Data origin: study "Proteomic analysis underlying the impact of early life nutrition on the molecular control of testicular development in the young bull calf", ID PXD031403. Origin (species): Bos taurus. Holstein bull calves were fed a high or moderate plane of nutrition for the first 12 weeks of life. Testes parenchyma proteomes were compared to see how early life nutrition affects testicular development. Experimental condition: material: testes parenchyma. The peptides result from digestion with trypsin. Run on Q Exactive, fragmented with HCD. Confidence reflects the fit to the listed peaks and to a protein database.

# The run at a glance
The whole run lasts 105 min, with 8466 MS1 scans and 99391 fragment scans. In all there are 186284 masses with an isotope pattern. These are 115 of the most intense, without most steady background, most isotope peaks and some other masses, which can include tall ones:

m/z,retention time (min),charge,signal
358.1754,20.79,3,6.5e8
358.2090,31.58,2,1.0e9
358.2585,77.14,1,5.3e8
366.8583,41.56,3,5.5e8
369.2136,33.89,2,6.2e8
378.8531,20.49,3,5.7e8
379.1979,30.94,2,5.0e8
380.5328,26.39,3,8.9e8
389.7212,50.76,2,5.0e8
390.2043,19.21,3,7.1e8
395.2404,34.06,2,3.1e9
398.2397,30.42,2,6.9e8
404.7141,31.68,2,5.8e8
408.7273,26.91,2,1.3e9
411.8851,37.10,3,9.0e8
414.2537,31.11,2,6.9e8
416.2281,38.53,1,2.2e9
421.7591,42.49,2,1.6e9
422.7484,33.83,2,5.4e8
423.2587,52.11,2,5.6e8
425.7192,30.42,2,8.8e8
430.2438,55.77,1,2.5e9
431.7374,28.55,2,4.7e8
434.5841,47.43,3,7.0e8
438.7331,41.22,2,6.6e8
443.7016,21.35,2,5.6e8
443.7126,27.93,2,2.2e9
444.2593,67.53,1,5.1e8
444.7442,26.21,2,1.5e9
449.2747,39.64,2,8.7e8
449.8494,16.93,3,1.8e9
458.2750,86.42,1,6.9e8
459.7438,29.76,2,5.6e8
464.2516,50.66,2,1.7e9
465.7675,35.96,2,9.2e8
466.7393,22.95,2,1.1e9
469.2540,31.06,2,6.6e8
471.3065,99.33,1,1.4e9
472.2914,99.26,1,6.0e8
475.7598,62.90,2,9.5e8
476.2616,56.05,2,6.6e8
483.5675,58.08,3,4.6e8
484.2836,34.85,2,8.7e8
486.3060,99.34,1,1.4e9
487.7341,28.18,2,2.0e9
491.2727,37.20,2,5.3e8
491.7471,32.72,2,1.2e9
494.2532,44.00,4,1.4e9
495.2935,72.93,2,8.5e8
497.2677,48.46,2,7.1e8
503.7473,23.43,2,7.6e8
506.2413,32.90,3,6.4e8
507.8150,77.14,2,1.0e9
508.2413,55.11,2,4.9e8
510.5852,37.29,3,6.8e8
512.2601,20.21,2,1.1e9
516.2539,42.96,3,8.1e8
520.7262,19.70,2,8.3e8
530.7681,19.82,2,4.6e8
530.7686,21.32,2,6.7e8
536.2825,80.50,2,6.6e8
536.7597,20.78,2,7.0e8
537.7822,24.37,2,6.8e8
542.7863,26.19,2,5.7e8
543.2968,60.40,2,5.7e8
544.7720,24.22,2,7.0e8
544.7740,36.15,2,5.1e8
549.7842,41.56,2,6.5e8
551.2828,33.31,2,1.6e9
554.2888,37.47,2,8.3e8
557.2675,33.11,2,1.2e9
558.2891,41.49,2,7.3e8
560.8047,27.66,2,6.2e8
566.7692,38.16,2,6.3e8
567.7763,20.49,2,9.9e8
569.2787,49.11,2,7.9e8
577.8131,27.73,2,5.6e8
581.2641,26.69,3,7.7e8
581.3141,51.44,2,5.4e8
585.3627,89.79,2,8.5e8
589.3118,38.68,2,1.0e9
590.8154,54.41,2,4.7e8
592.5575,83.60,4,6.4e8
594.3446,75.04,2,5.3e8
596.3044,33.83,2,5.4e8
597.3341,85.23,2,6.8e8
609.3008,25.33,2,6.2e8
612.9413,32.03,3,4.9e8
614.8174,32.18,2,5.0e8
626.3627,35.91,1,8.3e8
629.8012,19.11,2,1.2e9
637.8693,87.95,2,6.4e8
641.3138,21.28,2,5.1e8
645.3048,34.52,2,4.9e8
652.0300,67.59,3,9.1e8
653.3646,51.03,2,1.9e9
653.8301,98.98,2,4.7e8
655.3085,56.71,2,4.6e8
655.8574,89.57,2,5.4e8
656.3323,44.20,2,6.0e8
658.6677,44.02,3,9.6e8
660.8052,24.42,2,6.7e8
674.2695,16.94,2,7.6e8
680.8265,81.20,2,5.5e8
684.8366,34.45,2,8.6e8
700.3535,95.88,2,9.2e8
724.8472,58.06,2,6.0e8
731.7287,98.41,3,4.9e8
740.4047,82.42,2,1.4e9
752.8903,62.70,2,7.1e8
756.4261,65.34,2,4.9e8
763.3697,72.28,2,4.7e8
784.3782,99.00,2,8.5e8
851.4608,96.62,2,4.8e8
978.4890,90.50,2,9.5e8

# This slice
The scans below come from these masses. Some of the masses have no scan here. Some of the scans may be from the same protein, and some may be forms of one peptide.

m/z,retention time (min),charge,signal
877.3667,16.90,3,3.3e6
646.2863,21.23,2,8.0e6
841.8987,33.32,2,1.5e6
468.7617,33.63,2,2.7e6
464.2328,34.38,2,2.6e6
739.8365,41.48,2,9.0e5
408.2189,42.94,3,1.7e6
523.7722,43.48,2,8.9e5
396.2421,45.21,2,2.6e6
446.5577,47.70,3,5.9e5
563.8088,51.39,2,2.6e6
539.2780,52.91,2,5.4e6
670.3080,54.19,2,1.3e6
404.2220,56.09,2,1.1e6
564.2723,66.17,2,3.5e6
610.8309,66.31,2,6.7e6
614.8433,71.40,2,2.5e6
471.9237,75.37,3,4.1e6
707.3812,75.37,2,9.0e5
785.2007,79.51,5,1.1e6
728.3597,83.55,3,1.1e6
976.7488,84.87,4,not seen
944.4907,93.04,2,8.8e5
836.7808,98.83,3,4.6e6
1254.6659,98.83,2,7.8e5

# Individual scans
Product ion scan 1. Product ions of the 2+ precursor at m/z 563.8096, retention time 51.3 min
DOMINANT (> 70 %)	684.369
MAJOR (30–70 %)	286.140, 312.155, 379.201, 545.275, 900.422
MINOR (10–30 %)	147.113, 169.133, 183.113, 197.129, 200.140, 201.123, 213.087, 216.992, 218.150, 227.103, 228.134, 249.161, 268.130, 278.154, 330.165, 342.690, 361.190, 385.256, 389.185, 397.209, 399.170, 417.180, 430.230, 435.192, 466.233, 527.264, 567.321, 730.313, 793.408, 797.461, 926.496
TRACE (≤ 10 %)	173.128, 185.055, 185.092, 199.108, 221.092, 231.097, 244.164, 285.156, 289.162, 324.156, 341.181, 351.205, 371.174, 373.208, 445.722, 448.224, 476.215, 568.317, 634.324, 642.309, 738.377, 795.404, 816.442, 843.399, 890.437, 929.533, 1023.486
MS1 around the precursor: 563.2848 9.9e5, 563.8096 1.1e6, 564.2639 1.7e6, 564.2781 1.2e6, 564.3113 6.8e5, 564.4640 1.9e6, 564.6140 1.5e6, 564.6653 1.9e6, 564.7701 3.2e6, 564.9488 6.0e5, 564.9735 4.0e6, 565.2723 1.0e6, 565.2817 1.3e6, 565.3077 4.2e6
Putative peptide: VTEIPSDLPR
Certainty: 90%
Not ruled out: none
Ion assignments: 173.128 a2+, 183.113 b2-H2O+, 201.123 b2+, 285.156 y5-H2O++, 312.155 b3-H2O+, 330.165 b3+, 342.690 y6++, 385.256 y3+, 684.369 y6+, 926.496 y8+

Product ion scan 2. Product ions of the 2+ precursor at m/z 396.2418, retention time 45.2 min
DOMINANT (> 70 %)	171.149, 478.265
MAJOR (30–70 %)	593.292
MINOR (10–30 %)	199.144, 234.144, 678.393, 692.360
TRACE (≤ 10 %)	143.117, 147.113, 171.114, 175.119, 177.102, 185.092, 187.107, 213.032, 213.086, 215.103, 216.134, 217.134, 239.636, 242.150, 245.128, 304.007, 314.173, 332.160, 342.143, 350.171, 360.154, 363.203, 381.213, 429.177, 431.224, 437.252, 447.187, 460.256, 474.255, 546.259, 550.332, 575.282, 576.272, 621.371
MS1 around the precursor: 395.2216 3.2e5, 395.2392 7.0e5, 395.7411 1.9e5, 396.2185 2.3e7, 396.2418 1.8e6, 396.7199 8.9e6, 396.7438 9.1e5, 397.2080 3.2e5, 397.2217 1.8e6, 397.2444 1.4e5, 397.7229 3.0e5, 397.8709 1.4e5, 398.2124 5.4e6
Putative peptide: IGALYVR
Certainty: 90%
Not ruled out: none
Ion assignments: 143.117 a2+, 171.114 b2+, 175.119 y1+, 242.150 b3+, 437.252 y3+, 550.332 y4+, 621.371 y5+, 678.393 y6+
Apparently also in the isolation window: VVDPFSK, charge 2, m/z 396.22; its peaks: 147.113 y1+, 199.144 b2+, 234.144 y2+, 314.173 b3+, 381.213 y3+, 478.265 y4+, 593.292 y5+, 692.360 y6+

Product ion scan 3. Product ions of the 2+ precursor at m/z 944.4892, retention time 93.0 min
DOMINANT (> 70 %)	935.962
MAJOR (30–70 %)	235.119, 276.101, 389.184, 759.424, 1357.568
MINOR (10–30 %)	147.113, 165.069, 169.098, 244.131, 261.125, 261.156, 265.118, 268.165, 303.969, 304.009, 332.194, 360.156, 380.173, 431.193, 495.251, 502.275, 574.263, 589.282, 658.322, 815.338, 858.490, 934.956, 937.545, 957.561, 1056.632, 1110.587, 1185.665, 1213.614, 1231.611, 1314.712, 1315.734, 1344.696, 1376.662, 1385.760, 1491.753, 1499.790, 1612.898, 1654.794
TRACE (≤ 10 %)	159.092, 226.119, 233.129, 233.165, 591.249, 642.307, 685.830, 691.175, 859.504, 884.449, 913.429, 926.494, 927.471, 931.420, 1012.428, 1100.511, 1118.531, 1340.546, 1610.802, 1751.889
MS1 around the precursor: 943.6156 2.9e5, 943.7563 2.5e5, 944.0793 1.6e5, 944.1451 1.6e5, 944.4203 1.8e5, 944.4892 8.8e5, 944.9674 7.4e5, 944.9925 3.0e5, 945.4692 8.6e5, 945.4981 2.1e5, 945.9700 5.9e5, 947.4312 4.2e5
Putative peptide: M[Oxidation]QINAEEVVVGDLVEVK
Certainty: 99%
Not ruled out: none
Ion assignments: 147.113 y1+, 276.101 b2+, 389.184 b3+, 574.263 b5+, 759.424 y7+, 858.490 y8+, 931.420 b8+, 957.561 y9+, 1056.632 y10+, 1185.665 y11+, 1314.712 y12+, 1385.760 y13+, 1499.790 y14+, 1612.898 y15+
Apparently also in the isolation window: HPYFYAPELLYYANK, charge 2, m/z 944.97; its peaks: 235.119 b2+, 261.156 y2+, 332.194 y3+, 658.322 y5+, 1110.587 y9+, 1118.531 b9+, 1231.611 b10+, 1491.753 y12+

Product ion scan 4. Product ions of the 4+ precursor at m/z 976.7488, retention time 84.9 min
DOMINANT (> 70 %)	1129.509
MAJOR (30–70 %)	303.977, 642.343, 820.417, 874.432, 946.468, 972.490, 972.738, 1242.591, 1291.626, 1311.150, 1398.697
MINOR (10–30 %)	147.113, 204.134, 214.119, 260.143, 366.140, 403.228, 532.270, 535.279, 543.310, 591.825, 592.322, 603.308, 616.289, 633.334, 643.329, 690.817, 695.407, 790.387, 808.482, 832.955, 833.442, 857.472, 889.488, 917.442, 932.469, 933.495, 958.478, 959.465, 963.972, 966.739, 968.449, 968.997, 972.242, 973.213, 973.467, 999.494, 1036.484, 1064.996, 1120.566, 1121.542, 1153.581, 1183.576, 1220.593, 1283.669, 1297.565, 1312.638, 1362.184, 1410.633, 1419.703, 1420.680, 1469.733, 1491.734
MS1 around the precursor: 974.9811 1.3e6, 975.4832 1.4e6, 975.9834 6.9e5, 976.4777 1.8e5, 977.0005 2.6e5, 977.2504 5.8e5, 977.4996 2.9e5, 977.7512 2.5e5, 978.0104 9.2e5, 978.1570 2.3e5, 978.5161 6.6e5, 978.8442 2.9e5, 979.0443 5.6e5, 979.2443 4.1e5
Putative peptide: VSMKPEFLHLTPGVQLEAGGDNLGQQYHSPQEVIGK
Certainty: 90%
Not ruled out: none
Ion assignments: 147.113 y1+, 204.134 y2+, 535.279 b9++, 591.825 b10++, 592.322 b10++ M+1, 633.334 b11-H2O++, 642.343 b11++, 643.329 y11++, 832.955 b15++, 857.472 y8+, 874.432 y25+++, 889.488 b16++, 963.972 y18++, 972.242 parent-H2O++++, 972.490 parent-NH3++++, 972.738 parent-NH3++++ M+1, 999.494 y19++, 1120.566 y21++, 1153.581 y32+++, 1283.669 b11+, 1311.150 y25++

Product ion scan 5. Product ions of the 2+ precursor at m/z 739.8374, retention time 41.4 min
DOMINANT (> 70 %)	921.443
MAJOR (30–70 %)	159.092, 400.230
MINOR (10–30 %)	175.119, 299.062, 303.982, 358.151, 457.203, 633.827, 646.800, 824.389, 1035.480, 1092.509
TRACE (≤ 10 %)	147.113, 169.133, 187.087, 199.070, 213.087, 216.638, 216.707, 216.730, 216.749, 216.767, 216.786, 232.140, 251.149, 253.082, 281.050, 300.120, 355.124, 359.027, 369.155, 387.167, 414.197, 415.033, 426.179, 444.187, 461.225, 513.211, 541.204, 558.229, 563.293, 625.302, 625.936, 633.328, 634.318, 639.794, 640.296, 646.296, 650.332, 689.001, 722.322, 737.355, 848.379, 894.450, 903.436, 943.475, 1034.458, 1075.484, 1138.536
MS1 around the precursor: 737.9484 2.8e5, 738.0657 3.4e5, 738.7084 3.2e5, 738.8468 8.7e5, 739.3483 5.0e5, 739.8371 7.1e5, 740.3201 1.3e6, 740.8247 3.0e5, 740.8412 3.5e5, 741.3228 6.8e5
Putative peptide: EAWGNPSSSYPAGR
Certainty: 99%
Not ruled out: none
Ion assignments: 159.092 Imm-W, 175.119 y1+, 232.140 y2+, 358.151 int. WGN, 369.155 b3-H2O+, 387.167 b3+, 400.230 y4+, 426.179 b4-H2O+, 444.187 b4+, 461.225 y9++, 541.204 b5-NH3+, 558.229 b5+, 563.293 y5+, 639.794 y12++, 640.296 y12++ M+1, 650.332 y6+, 737.355 y7+, 824.389 y8+, 903.436 y9-H2O+, 921.443 y9+, 1035.480 y10+, 1075.484 y11-NH3+, 1092.509 y11+

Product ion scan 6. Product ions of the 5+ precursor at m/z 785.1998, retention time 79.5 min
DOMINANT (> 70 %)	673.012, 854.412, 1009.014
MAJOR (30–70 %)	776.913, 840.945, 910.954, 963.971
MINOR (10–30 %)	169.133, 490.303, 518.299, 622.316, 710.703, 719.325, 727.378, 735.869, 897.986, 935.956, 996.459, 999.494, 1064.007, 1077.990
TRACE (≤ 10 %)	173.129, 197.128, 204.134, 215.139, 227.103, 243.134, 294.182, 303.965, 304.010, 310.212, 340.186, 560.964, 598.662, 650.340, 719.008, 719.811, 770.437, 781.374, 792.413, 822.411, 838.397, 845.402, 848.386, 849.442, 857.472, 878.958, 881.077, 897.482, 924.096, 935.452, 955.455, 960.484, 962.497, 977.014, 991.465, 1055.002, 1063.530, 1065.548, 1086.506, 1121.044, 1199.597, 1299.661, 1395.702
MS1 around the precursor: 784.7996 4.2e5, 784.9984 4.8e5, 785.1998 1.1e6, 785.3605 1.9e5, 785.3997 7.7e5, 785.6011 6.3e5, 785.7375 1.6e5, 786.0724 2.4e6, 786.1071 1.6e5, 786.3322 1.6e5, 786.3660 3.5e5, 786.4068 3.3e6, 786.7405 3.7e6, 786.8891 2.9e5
Putative peptide: VSM[Oxidation]KPEFLHLTPGVQLEAGGDNLGQQYHSPQEVIGK with an M+2 precursor
Certainty: 60%
Not ruled out: VSMKP[Oxidation]EFLHLTPGVQLEAGGDNLGQQYHSPQEVIGK with an M+2 precursor 20%; VSMKPEFLHLTP[Oxidation]GVQLEAGGDNLGQQYHSPQEVIGK with an M+2 precursor 10%
Localization is not certain.
Ion assignments (best match): 204.134 y2+, 560.964 b15+++, 598.662 b16+++, 650.340 b11++, 727.378 b13++, 735.869 y13++, 770.437 y7+, 776.913 b14++, 792.413 y14++, 840.945 b15++, 849.442 y15++, 857.472 y8+, 897.482 b16++, 897.986 b16++ M+1, 935.452 y17++, 935.956 y17++ M+1, 955.455 y18-NH3++, 963.971 y18++, 999.494 y19++, 1055.002 y20-H2O++, 1064.007 y20++, 1299.661 b11+, 1395.702 y12-H2O+

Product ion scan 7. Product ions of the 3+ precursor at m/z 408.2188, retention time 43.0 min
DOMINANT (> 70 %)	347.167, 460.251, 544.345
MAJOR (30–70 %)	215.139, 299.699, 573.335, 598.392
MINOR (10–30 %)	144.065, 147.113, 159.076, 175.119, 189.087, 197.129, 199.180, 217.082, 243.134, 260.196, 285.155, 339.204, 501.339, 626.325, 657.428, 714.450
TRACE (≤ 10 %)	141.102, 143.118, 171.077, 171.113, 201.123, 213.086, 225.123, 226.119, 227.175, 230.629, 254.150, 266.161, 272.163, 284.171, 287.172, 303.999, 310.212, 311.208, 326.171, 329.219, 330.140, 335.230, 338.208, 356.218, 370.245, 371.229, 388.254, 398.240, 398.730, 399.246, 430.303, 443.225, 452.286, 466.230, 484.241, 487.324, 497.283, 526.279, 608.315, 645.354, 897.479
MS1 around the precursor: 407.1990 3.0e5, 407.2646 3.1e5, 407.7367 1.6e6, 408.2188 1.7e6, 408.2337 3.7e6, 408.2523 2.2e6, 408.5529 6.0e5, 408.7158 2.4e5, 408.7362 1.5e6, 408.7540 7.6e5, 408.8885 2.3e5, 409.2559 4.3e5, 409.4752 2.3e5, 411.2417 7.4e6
Putative peptide: PDLGTLENVHK
Certainty: 90%
Not ruled out: none
Ion assignments: 147.113 y1+, 213.086 b2+, 266.161 y2-H2O+, 284.171 y2+, 326.171 b3+, 466.230 b5-H2O+, 484.241 b5+, 497.283 y4+, 608.315 y5-H2O+, 626.325 y5+, 897.479 y8+

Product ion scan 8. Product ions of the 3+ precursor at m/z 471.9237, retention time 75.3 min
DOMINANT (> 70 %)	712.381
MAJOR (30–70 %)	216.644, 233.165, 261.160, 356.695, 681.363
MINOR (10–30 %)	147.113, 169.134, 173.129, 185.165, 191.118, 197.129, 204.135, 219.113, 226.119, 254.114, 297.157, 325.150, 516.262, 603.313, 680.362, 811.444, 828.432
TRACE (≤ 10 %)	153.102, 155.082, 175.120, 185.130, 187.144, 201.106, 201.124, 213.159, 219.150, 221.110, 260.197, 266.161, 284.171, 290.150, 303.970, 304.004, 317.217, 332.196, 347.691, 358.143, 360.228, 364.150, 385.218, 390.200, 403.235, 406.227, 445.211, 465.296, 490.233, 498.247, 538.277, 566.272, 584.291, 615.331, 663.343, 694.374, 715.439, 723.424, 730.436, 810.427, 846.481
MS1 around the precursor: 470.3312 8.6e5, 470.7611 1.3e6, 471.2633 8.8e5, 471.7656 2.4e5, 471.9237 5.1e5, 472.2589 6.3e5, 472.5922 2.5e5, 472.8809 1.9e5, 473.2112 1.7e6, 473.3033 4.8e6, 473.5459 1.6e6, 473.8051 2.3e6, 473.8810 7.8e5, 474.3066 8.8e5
Putative peptide: EAAAFLVPVMTHK
Certainty: 99%
Not ruled out: none
Ion assignments: 147.113 y1+, 254.114 b3-H2O+, 266.161 y2-H2O+, 284.171 y2+, 290.150 int. AAF, 325.150 b4-H2O+, 332.196 int. AFL, 347.691 y6-H2O++, 356.695 y6++, 360.228 int. FLV, 385.218 y3+, 403.235 int. AAFL, 406.227 y7++, 490.233 b5+, 498.247 y4-H2O+, 516.262 y4+, 566.272 int. PVMTH, 603.313 b6+, 615.331 y5+, 694.374 y6-H2O+, 712.381 y6+, 811.444 y7+

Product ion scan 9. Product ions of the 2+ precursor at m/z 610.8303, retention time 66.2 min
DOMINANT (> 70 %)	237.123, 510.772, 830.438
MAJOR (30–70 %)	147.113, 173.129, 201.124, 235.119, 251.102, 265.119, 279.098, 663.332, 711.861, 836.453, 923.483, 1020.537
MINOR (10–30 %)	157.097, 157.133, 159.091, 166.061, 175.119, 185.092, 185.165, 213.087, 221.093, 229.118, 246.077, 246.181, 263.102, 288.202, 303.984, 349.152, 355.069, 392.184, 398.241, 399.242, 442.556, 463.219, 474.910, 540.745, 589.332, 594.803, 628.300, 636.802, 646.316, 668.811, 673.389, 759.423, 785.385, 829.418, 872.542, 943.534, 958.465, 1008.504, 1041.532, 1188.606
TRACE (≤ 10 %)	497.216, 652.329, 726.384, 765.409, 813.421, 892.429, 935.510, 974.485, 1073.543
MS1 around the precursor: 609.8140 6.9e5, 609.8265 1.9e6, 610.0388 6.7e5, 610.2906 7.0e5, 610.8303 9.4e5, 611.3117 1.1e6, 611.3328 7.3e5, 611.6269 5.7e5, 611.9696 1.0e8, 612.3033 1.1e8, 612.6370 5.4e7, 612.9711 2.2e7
Putative peptide: SLPSYGLENLK
Certainty: 99%
Not ruled out: none
Ion assignments: 147.113 y1+, 173.129 a2+, 201.124 b2+, 463.219 int. YGLE, 510.772 y9++, 673.389 y6+, 836.453 y7+, 923.483 y8+, 1020.537 y9+

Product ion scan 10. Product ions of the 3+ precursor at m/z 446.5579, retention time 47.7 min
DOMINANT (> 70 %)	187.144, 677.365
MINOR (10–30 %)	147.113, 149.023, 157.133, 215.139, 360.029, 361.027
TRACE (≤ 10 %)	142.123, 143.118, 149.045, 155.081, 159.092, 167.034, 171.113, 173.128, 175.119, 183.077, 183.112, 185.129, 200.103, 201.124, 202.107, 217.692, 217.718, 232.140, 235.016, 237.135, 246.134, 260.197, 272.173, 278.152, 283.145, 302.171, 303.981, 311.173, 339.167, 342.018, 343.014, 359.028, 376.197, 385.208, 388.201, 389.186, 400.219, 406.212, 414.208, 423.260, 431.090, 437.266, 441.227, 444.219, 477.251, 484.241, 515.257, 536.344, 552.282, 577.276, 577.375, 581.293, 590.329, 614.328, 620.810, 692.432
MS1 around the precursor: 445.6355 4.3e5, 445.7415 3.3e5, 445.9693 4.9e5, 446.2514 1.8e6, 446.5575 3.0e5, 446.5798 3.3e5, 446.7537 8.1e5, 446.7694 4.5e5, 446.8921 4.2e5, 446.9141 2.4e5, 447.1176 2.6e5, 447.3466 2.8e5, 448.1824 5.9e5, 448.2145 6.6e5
Putative peptide: ALWSEHVAPDGR
Certainty: 90%
Not ruled out: none
Ion assignments: 157.133 a2+, 159.092 Imm-W, 175.119 y1+, 185.129 b2+, 232.140 y2+, 376.197 y7++, 444.219 y4+, 484.241 y9++, 515.257 y5+, 577.276 y10++, 614.328 y6+

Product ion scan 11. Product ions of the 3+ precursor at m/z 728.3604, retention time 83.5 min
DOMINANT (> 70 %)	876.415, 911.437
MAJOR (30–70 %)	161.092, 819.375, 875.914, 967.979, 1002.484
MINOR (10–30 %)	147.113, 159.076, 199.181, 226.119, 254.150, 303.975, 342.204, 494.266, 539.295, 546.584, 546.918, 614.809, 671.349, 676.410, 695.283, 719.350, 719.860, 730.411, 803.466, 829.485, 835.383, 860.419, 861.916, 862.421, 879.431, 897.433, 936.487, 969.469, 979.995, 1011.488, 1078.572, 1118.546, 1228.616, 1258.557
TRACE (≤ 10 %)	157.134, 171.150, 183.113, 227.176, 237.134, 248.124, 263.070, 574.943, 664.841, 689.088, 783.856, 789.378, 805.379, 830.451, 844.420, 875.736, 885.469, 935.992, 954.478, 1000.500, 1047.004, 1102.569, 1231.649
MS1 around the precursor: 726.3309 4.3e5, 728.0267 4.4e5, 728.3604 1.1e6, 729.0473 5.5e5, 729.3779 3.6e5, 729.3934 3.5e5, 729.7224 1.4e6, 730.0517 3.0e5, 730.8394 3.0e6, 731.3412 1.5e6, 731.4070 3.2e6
Putative peptide: FM[Oxidation]ERDPDELRFNAIALSAA with an M+1 precursor
Certainty: 98%
Not ruled out: none
Ion assignments: 161.092 y2+, 248.124 y3+, 695.283 b5+, 730.411 y8+, 783.856 b12++, 819.375 b13++, 875.914 b14++, 876.415 b14++ M+1, 911.437 b15++, 967.979 b16++, 1002.484 b17-H2O++, 1011.488 b17++, 1047.004 b18++

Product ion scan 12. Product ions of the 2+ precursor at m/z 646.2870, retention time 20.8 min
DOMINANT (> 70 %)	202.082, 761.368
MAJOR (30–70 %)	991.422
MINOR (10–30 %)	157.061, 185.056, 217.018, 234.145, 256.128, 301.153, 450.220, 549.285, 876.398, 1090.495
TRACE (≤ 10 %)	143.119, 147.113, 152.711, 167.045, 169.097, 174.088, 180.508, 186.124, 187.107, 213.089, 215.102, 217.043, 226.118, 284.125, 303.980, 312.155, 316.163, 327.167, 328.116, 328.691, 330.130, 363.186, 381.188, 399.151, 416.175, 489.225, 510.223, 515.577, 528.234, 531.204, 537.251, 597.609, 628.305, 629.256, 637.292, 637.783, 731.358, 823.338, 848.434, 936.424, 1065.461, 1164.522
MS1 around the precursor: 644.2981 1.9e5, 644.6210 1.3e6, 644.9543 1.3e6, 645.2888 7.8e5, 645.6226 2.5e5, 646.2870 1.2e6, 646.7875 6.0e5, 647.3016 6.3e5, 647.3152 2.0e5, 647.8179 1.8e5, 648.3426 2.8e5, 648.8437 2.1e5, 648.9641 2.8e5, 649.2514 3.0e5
Putative peptide: SNVDDPDVSESK
Certainty: 99%
Not ruled out: none
Ion assignments: 147.113 y1+, 169.097 int. VS-H2O, 174.088 a2+, 185.056 b2-NH3+, 187.107 int. VS, 202.082 b2+, 213.089 int. DP, 215.102 int. VD, 234.145 y2+, 284.125 b3-NH3+, 301.153 b3+, 312.155 int. PDV, 328.116 int. DDP, 330.130 int. VDD, 363.186 y3+, 381.188 y7++, 399.151 b4-NH3+, 416.175 b4+, 450.220 y4+, 528.234 int. PDVSE, 531.204 b5+, 549.285 y5+, 761.368 y7+, 876.398 y8+, 991.422 y9+, 1090.495 y10+

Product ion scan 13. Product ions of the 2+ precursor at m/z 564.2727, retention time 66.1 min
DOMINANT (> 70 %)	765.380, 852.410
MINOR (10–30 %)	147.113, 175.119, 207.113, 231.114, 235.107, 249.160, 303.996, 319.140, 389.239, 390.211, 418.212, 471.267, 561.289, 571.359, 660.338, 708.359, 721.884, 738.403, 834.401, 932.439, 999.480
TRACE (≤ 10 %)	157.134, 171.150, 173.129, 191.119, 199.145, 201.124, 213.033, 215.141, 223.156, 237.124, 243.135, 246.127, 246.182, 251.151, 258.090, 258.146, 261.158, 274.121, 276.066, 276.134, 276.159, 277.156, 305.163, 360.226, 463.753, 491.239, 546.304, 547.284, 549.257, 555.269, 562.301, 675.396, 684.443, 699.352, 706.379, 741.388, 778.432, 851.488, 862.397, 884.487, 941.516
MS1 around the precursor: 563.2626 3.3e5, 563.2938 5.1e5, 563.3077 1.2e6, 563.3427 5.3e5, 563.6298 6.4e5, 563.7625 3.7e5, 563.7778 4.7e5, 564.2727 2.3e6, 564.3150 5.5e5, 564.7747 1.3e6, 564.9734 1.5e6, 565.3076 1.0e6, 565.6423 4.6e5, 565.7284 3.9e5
Putative peptide: GAFSGFGDLEK
Certainty: 99%
Not ruled out: none
Ion assignments: 147.113 y1+, 207.113 int. FS-CO, 215.141 int. LE-CO, 235.107 int. FS, 243.135 int. LE, 258.146 y2-H2O+, 276.134 b3+, 276.159 y2+, 389.239 y3+, 491.239 y9-H2O++, 555.269 parent-H2O++, 561.289 y5+, 708.359 y6+, 765.380 y7+, 834.401 y8-H2O+, 852.410 y8+, 999.480 y9+

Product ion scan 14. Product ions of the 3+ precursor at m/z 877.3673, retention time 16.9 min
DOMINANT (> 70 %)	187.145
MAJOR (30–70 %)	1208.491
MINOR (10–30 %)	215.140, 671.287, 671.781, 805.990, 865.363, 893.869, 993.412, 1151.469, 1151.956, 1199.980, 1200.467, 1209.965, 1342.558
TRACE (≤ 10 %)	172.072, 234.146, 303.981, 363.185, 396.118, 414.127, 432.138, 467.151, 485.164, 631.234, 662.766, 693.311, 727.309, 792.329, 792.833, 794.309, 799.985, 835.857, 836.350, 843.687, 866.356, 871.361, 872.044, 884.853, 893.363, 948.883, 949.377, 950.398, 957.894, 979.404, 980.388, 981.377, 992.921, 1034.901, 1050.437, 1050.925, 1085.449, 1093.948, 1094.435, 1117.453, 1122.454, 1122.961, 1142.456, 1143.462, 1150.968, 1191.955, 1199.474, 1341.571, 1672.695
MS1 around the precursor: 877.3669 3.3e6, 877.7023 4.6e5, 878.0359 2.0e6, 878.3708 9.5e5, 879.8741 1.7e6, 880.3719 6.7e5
Putative peptide: TLNGGSDAQDSNQPQHN[Deamidated]GDSNEESK
Certainty: 95%
Not ruled out: none
Ion assignments: 172.072 int. NG, 187.145 a2+, 215.140 b2+, 234.146 y2+, 363.185 y3+, 662.766 y12-H2O++, 671.781 y12++, 693.311 y6+, 727.309 y13-NH3++, 792.833 y14++, 805.990 y23+++, 836.350 y15++, 843.687 y24+++, 865.363 y8+, 871.361 parent-H2O+++, 884.853 y16-H2O++, 893.869 y16++, 948.883 y17-H2O++, 949.377 y17-NH3++, 957.894 y17++, 980.388 y9+, 993.412 y18++, 1050.925 y19++, 1085.449 y20-H2O++, 1094.435 y20++, 1117.453 y10+, 1122.961 y21++, 1143.462 b12-NH3+, 1151.469 y22++, 1199.474 y23-H2O++, 1199.980 y23-NH3++, 1208.491 y23++, 1342.558 y12+

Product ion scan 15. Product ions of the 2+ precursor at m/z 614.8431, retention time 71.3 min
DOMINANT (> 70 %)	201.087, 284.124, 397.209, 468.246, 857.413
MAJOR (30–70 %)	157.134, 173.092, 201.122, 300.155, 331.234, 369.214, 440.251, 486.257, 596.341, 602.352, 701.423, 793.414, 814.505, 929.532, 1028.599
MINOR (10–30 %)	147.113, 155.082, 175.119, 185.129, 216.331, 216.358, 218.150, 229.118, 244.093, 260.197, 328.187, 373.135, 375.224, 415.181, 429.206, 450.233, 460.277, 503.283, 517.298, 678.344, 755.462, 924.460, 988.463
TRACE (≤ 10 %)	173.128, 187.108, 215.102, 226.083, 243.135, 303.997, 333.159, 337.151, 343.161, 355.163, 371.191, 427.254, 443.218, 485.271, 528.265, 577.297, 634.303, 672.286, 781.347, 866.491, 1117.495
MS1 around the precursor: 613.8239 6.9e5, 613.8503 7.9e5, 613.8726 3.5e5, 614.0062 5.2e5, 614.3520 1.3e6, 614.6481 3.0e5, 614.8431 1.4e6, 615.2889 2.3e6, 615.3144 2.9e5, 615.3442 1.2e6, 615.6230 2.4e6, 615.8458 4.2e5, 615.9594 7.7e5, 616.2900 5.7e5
Putative peptide: AEVDLVVQDLK
Certainty: 99%
Not ruled out: none
Ion assignments: 147.113 y1+, 173.092 a2+, 201.087 b2+, 260.197 y2+, 300.155 b3+, 328.187 int. VDL, 343.161 int. VQD, 375.224 y3+, 415.181 b4+, 427.254 int. VDLV, 485.271 y4-H2O+, 486.257 y4-NH3+, 503.283 y4+, 528.265 b5+, 602.352 y5+, 701.423 y6+, 814.505 y7+, 929.532 y8+, 1028.599 y9+

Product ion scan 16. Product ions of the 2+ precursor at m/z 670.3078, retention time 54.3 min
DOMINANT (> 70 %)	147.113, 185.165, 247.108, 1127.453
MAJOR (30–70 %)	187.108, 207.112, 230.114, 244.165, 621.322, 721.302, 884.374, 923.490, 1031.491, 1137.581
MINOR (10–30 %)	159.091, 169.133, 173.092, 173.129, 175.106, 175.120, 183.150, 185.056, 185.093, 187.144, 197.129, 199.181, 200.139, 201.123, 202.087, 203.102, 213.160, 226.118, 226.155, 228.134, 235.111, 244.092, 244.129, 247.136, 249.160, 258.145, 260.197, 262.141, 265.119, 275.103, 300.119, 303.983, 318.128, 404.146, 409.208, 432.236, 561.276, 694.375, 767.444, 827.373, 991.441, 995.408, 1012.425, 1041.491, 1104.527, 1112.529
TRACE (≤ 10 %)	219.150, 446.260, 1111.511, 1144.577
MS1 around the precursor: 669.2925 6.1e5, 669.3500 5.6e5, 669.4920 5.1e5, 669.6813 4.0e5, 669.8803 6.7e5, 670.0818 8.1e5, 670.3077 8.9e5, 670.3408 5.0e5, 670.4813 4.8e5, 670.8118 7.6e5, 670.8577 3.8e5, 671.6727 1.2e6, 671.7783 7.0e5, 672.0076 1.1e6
Putative peptide: LVDQYC[Carbamidomethyl]EAWR
Certainty: 99%
Not ruled out: none
Ion assignments: 159.091 Imm-W, 175.120 y1+, 185.165 a2+, 213.160 b2+, 432.236 y3+, 561.276 y4+, 721.302 y5+, 884.374 y6+, 995.408 y7-NH3+, 1012.425 y7+, 1127.453 y8+
Apparently also in the isolation window: TTDVTQTFGIEK, charge 2, m/z 670.34; its peaks: 147.113 y1+, 203.102 b2+, 318.128 b3+, 446.260 y4+, 694.375 y6+, 1137.581 y10+

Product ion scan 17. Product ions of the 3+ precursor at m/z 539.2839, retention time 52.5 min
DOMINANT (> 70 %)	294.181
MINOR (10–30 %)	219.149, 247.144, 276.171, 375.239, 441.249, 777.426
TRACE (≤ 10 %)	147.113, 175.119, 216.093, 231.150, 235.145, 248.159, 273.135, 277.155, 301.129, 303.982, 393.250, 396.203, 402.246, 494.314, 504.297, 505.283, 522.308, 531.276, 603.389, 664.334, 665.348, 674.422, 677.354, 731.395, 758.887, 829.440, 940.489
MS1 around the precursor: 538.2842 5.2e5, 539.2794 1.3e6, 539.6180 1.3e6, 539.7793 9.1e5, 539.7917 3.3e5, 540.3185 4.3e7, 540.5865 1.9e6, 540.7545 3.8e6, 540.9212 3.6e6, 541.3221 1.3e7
Putative peptide: VYGIESHVLSPGETK
Certainty: 90%
Not ruled out: none
Ion assignments: 147.113 y1+, 235.145 a2+, 248.159 y2+, 531.276 y5+, 677.354 y13++, 731.395 y7+, 758.887 y14++

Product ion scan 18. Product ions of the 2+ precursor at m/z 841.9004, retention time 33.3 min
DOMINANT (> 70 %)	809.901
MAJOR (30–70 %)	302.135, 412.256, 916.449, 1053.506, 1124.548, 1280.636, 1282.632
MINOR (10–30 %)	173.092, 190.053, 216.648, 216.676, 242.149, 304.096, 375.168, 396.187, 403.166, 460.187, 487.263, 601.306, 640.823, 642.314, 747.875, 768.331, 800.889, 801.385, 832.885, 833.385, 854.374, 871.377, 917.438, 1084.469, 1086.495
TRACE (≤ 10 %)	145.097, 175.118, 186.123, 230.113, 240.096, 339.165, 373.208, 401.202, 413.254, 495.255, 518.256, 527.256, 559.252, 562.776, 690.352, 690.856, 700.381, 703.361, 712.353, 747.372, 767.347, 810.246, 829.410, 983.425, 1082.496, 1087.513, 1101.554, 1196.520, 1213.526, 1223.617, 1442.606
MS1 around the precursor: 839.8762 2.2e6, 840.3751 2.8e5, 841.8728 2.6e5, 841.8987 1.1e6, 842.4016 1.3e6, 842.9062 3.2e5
Putative peptide: [Acetyl]-M[Oxidation]NVGVAHSEVNPNTR
Certainty: 99%
Not ruled out: none
Ion assignments: 175.118 y1+, 190.053 b1+, 240.096 b2-CH4SO+, 304.096 b2+, 339.165 b3-CH4SO+, 375.168 a3+, 396.187 b4-CH4SO+, 403.166 b3+, 460.187 b4+, 487.263 y4+, 495.255 b5-CH4SO+, 518.256 y9-H2O++, 527.256 y9++, 559.252 b5+, 562.776 y10++, 601.306 y5+, 640.823 y12++, 690.352 y13++, 690.856 y13++ M+1, 700.381 y6+, 747.372 y14++, 747.875 y14++ M+1, 767.347 b7+, 809.901 parent-CH4SO++, 829.410 y7+, 832.885 parent-H2O++, 833.385 parent-NH3++, 854.374 b8+, 916.449 y8+, 983.425 b9+, 1053.506 y9+, 1082.496 b10+, 1124.548 y10+, 1196.520 b11+, 1223.617 y11+, 1280.636 y12+

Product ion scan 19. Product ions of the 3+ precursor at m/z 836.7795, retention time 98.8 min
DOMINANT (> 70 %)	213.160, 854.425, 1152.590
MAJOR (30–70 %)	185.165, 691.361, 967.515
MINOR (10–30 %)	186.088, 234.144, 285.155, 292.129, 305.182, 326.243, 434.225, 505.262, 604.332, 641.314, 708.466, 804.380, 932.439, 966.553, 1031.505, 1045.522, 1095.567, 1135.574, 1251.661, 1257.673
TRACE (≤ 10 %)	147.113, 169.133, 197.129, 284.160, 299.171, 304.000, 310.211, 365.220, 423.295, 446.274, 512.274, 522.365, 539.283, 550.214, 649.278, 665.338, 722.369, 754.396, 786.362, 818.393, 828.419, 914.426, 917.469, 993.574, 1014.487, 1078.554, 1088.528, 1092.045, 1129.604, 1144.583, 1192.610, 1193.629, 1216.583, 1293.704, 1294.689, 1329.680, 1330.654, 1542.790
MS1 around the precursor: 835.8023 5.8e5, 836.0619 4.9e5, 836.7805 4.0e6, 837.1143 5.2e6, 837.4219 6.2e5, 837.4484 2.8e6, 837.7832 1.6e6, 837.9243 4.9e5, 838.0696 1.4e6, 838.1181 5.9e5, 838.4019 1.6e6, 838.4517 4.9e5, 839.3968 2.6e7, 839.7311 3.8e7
Putative peptide: VILPVSVEEYQVGQLYSVAEASK
Certainty: 99%
Not ruled out: none
Ion assignments: 147.113 y1+, 169.133 int. PV-CO, 185.165 a2+, 186.088 int. GQ, 197.129 int. PV, 213.160 b2+, 234.144 y2+, 284.160 int. PVS, 285.155 int. QVG, 292.129 int. YQ, 299.171 int. GQL, 305.182 y3+, 310.211 int. LPV, 326.243 b3+, 423.295 b4+, 434.225 y4+, 505.262 y5+, 512.274 int. PVSVE, 522.365 b5+, 539.283 y10-H2O++, 550.214 int. EEYQ, 604.332 y6+, 641.314 int. PVSVEE, 691.361 y7+, 708.466 b7+, 854.425 y8+, 966.553 b9+, 967.515 y9+, 1092.045 y20++, 1095.567 y10+, 1129.604 b10+, 1152.590 y11+, 1251.661 y12+, 1257.673 b11+, 1542.790 y14+

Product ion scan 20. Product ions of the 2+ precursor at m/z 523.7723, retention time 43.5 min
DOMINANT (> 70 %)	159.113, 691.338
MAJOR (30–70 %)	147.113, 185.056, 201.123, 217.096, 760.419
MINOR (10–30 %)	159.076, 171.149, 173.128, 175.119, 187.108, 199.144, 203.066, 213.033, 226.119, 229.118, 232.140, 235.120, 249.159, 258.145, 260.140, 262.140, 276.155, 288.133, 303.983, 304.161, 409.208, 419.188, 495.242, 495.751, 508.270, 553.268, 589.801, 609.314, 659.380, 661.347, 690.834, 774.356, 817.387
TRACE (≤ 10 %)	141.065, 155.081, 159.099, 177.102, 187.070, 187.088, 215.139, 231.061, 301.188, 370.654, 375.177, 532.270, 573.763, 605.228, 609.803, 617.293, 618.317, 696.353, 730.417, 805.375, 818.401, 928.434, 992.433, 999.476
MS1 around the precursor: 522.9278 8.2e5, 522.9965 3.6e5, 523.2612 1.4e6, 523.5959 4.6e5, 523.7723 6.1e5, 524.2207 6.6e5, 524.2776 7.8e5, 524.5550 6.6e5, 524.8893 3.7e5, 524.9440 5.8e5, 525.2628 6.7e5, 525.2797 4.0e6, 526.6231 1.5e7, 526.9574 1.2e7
Putative peptide: unassigned

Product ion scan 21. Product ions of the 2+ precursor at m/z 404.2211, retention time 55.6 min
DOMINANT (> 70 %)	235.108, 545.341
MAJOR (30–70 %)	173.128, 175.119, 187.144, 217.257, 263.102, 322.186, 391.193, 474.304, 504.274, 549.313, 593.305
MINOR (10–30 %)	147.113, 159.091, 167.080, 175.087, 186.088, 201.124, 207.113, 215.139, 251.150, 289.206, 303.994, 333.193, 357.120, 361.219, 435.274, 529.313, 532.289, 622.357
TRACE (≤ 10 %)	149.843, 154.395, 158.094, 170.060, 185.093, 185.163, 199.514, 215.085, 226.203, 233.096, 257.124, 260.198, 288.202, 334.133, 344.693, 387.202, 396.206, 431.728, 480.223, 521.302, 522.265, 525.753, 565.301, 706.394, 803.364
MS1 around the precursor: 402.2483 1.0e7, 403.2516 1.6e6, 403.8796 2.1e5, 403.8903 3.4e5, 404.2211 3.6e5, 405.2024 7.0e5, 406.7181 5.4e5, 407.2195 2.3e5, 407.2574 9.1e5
Putative peptide: DFAISVR
Certainty: 90%
Not ruled out: none
Ion assignments: 158.094 y1-NH3+, 175.119 y1+, 235.108 a2+, 263.102 b2+, 361.219 y3+, 474.304 y4+, 545.341 y5+

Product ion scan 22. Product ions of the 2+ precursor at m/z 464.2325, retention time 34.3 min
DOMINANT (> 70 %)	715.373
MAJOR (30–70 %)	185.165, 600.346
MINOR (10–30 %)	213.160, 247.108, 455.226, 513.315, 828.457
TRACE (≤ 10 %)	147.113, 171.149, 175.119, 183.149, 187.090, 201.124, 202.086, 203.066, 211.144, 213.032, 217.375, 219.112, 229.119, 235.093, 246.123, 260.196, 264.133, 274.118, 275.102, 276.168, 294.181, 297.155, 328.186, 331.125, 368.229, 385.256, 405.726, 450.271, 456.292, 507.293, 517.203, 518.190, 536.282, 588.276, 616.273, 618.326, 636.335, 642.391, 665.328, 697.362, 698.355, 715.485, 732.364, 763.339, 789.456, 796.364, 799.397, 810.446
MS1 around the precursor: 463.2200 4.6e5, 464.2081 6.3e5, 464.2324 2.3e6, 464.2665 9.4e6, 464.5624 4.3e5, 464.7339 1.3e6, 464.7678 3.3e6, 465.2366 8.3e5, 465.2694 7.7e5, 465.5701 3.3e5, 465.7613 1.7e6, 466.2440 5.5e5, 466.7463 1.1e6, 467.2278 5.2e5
Putative peptide: QYEGGVFK
Certainty: 90%
Not ruled out: none
Ion assignments: 147.113 y1+, 264.133 a2+, 274.118 b2-H2O+, 275.102 b2-NH3+, 294.181 y2+, 450.271 y4+, 455.226 parent-H2O++, 507.293 y5+, 517.203 b5-H2O+, 518.190 b5-NH3+, 616.273 b6-H2O+, 618.326 y6-H2O+, 636.335 y6+, 763.339 b7-H2O+, 799.397 y7+
Apparently also in the isolation window: VLDSGAPIR, charge 2, m/z 464.27; its peaks: 175.119 y1+, 213.160 b2+, 328.186 b3+, 385.256 y3+, 456.292 y4+, 513.315 y5+, 600.346 y6+, 715.373 y7+, 828.457 y8+

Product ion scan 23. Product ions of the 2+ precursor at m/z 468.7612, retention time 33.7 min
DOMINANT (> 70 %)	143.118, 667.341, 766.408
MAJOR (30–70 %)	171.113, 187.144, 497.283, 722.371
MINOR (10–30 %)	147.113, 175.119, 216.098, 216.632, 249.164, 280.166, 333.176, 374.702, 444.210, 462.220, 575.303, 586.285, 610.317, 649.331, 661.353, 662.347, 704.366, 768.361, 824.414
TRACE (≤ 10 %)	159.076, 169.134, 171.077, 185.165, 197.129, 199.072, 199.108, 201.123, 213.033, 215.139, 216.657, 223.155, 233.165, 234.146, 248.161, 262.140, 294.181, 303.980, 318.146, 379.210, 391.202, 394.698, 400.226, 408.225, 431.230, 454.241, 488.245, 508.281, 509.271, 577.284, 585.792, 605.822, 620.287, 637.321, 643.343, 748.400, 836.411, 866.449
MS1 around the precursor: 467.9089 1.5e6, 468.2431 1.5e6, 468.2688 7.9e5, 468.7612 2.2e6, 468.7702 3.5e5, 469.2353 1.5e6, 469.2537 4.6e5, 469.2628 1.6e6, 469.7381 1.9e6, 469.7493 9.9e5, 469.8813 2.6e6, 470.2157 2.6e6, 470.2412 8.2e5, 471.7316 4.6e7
Putative peptide: AVVGTTNFK
Certainty: 99%
Not ruled out: none
Ion assignments: 143.118 a2+, 147.113 y1+, 159.076 int. GT, 171.113 b2+, 216.098 int. TN, 294.181 y2+, 374.702 y7-H2O++, 408.225 y3+, 509.271 y4+, 610.317 y5+, 643.343 b7+, 649.331 y6-H2O+, 667.341 y6+, 748.400 y7-H2O+, 766.408 y7+

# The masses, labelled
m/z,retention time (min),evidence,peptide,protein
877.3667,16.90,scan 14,TLNGGSDAQDSNQPQHN[Deamidated]GDSNEESK,PSIP1
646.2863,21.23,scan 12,SNVDDPDVSESK,SIRT1
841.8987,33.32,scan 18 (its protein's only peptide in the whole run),[Acetyl]-M[Oxidation]NVGVAHSEVNPNTR,ORMDL1 (or a close relative) (rests on one peptide)
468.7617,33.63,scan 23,AVVGTTNFK,TFRC
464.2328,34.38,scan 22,QYEGGVFK,UMPS
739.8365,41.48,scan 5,EAWGNPSSSYPAGR,SCLY
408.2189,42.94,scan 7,PDLGTLENVHK,PITPNA
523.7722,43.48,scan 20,not assigned,-
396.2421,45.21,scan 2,IGALYVR,SCLY
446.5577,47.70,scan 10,ALWSEHVAPDGR,PRPF40B
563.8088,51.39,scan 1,VTEIPSDLPR,FSHR
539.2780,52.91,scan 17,VYGIESHVLSPGETK,SARDH
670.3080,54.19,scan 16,LVDQYC[Carbamidomethyl]EAWR,COL15A1
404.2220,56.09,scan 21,DFAISVR,COL15A1
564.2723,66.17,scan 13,GAFSGFGDLEK,FSHR
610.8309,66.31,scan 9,SLPSYGLENLK,FSHR
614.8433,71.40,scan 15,AEVDLVVQDLK,SCLY
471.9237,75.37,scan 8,EAAAFLVPVMTHK,COL15A1
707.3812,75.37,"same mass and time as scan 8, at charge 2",EAAAFLVPVMTHK,COL15A1
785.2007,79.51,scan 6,VSM[Oxidation]KPEFLHLTPGVQLEAGGDNLGQQYHSPQEVIGK with an M+2 precursor (site uncertain),UMPS
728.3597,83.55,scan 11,FM[Oxidation]ERDPDELRFNAIALSAA with an M+1 precursor,UCHL3
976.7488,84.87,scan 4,VSMKPEFLHLTPGVQLEAGGDNLGQQYHSPQEVIGK,UMPS
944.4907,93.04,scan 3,M[Oxidation]QINAEEVVVGDLVEVK,ATP1A2
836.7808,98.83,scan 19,VILPVSVEEYQVGQLYSVAEASK,PITPNA
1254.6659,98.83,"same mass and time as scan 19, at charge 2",VILPVSVEEYQVGQLYSVAEASK,PITPNA

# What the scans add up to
- Scans 1, 9 and 13: 3 peptides of Follicle-stimulating hormone receptor (FSHR, P35376). These scans cover residues 37-46, 64-74 and 232-242 of its 695 residues.
- Scans 2, 5 and 15: 3 peptides of Selenocysteine lyase (SCLY, A2VDS1). These scans cover residues 49-62, 258-264 and 417-427 of its 437 residues.
- Scans 4, 6 and 22: 2 peptides of Uridine 5'-monophosphate synthase (UMPS, P31754). These scans cover residues 325-332 and 406-441 of its 480 residues.
- Scans 7 and 19: 2 peptides of Phosphatidylinositol transfer protein alpha isoform (PITPNA, Q2HJ54). These scans cover residues 9-31 and 117-127 of its 270 residues.
- Scans 8, 16 and 21: 3 peptides of Collagen type XV alpha 1 chain (COL15A1, F1MUC5). These scans cover residues 86-92, 144-156 and 1329-1338 of its 1383 residues.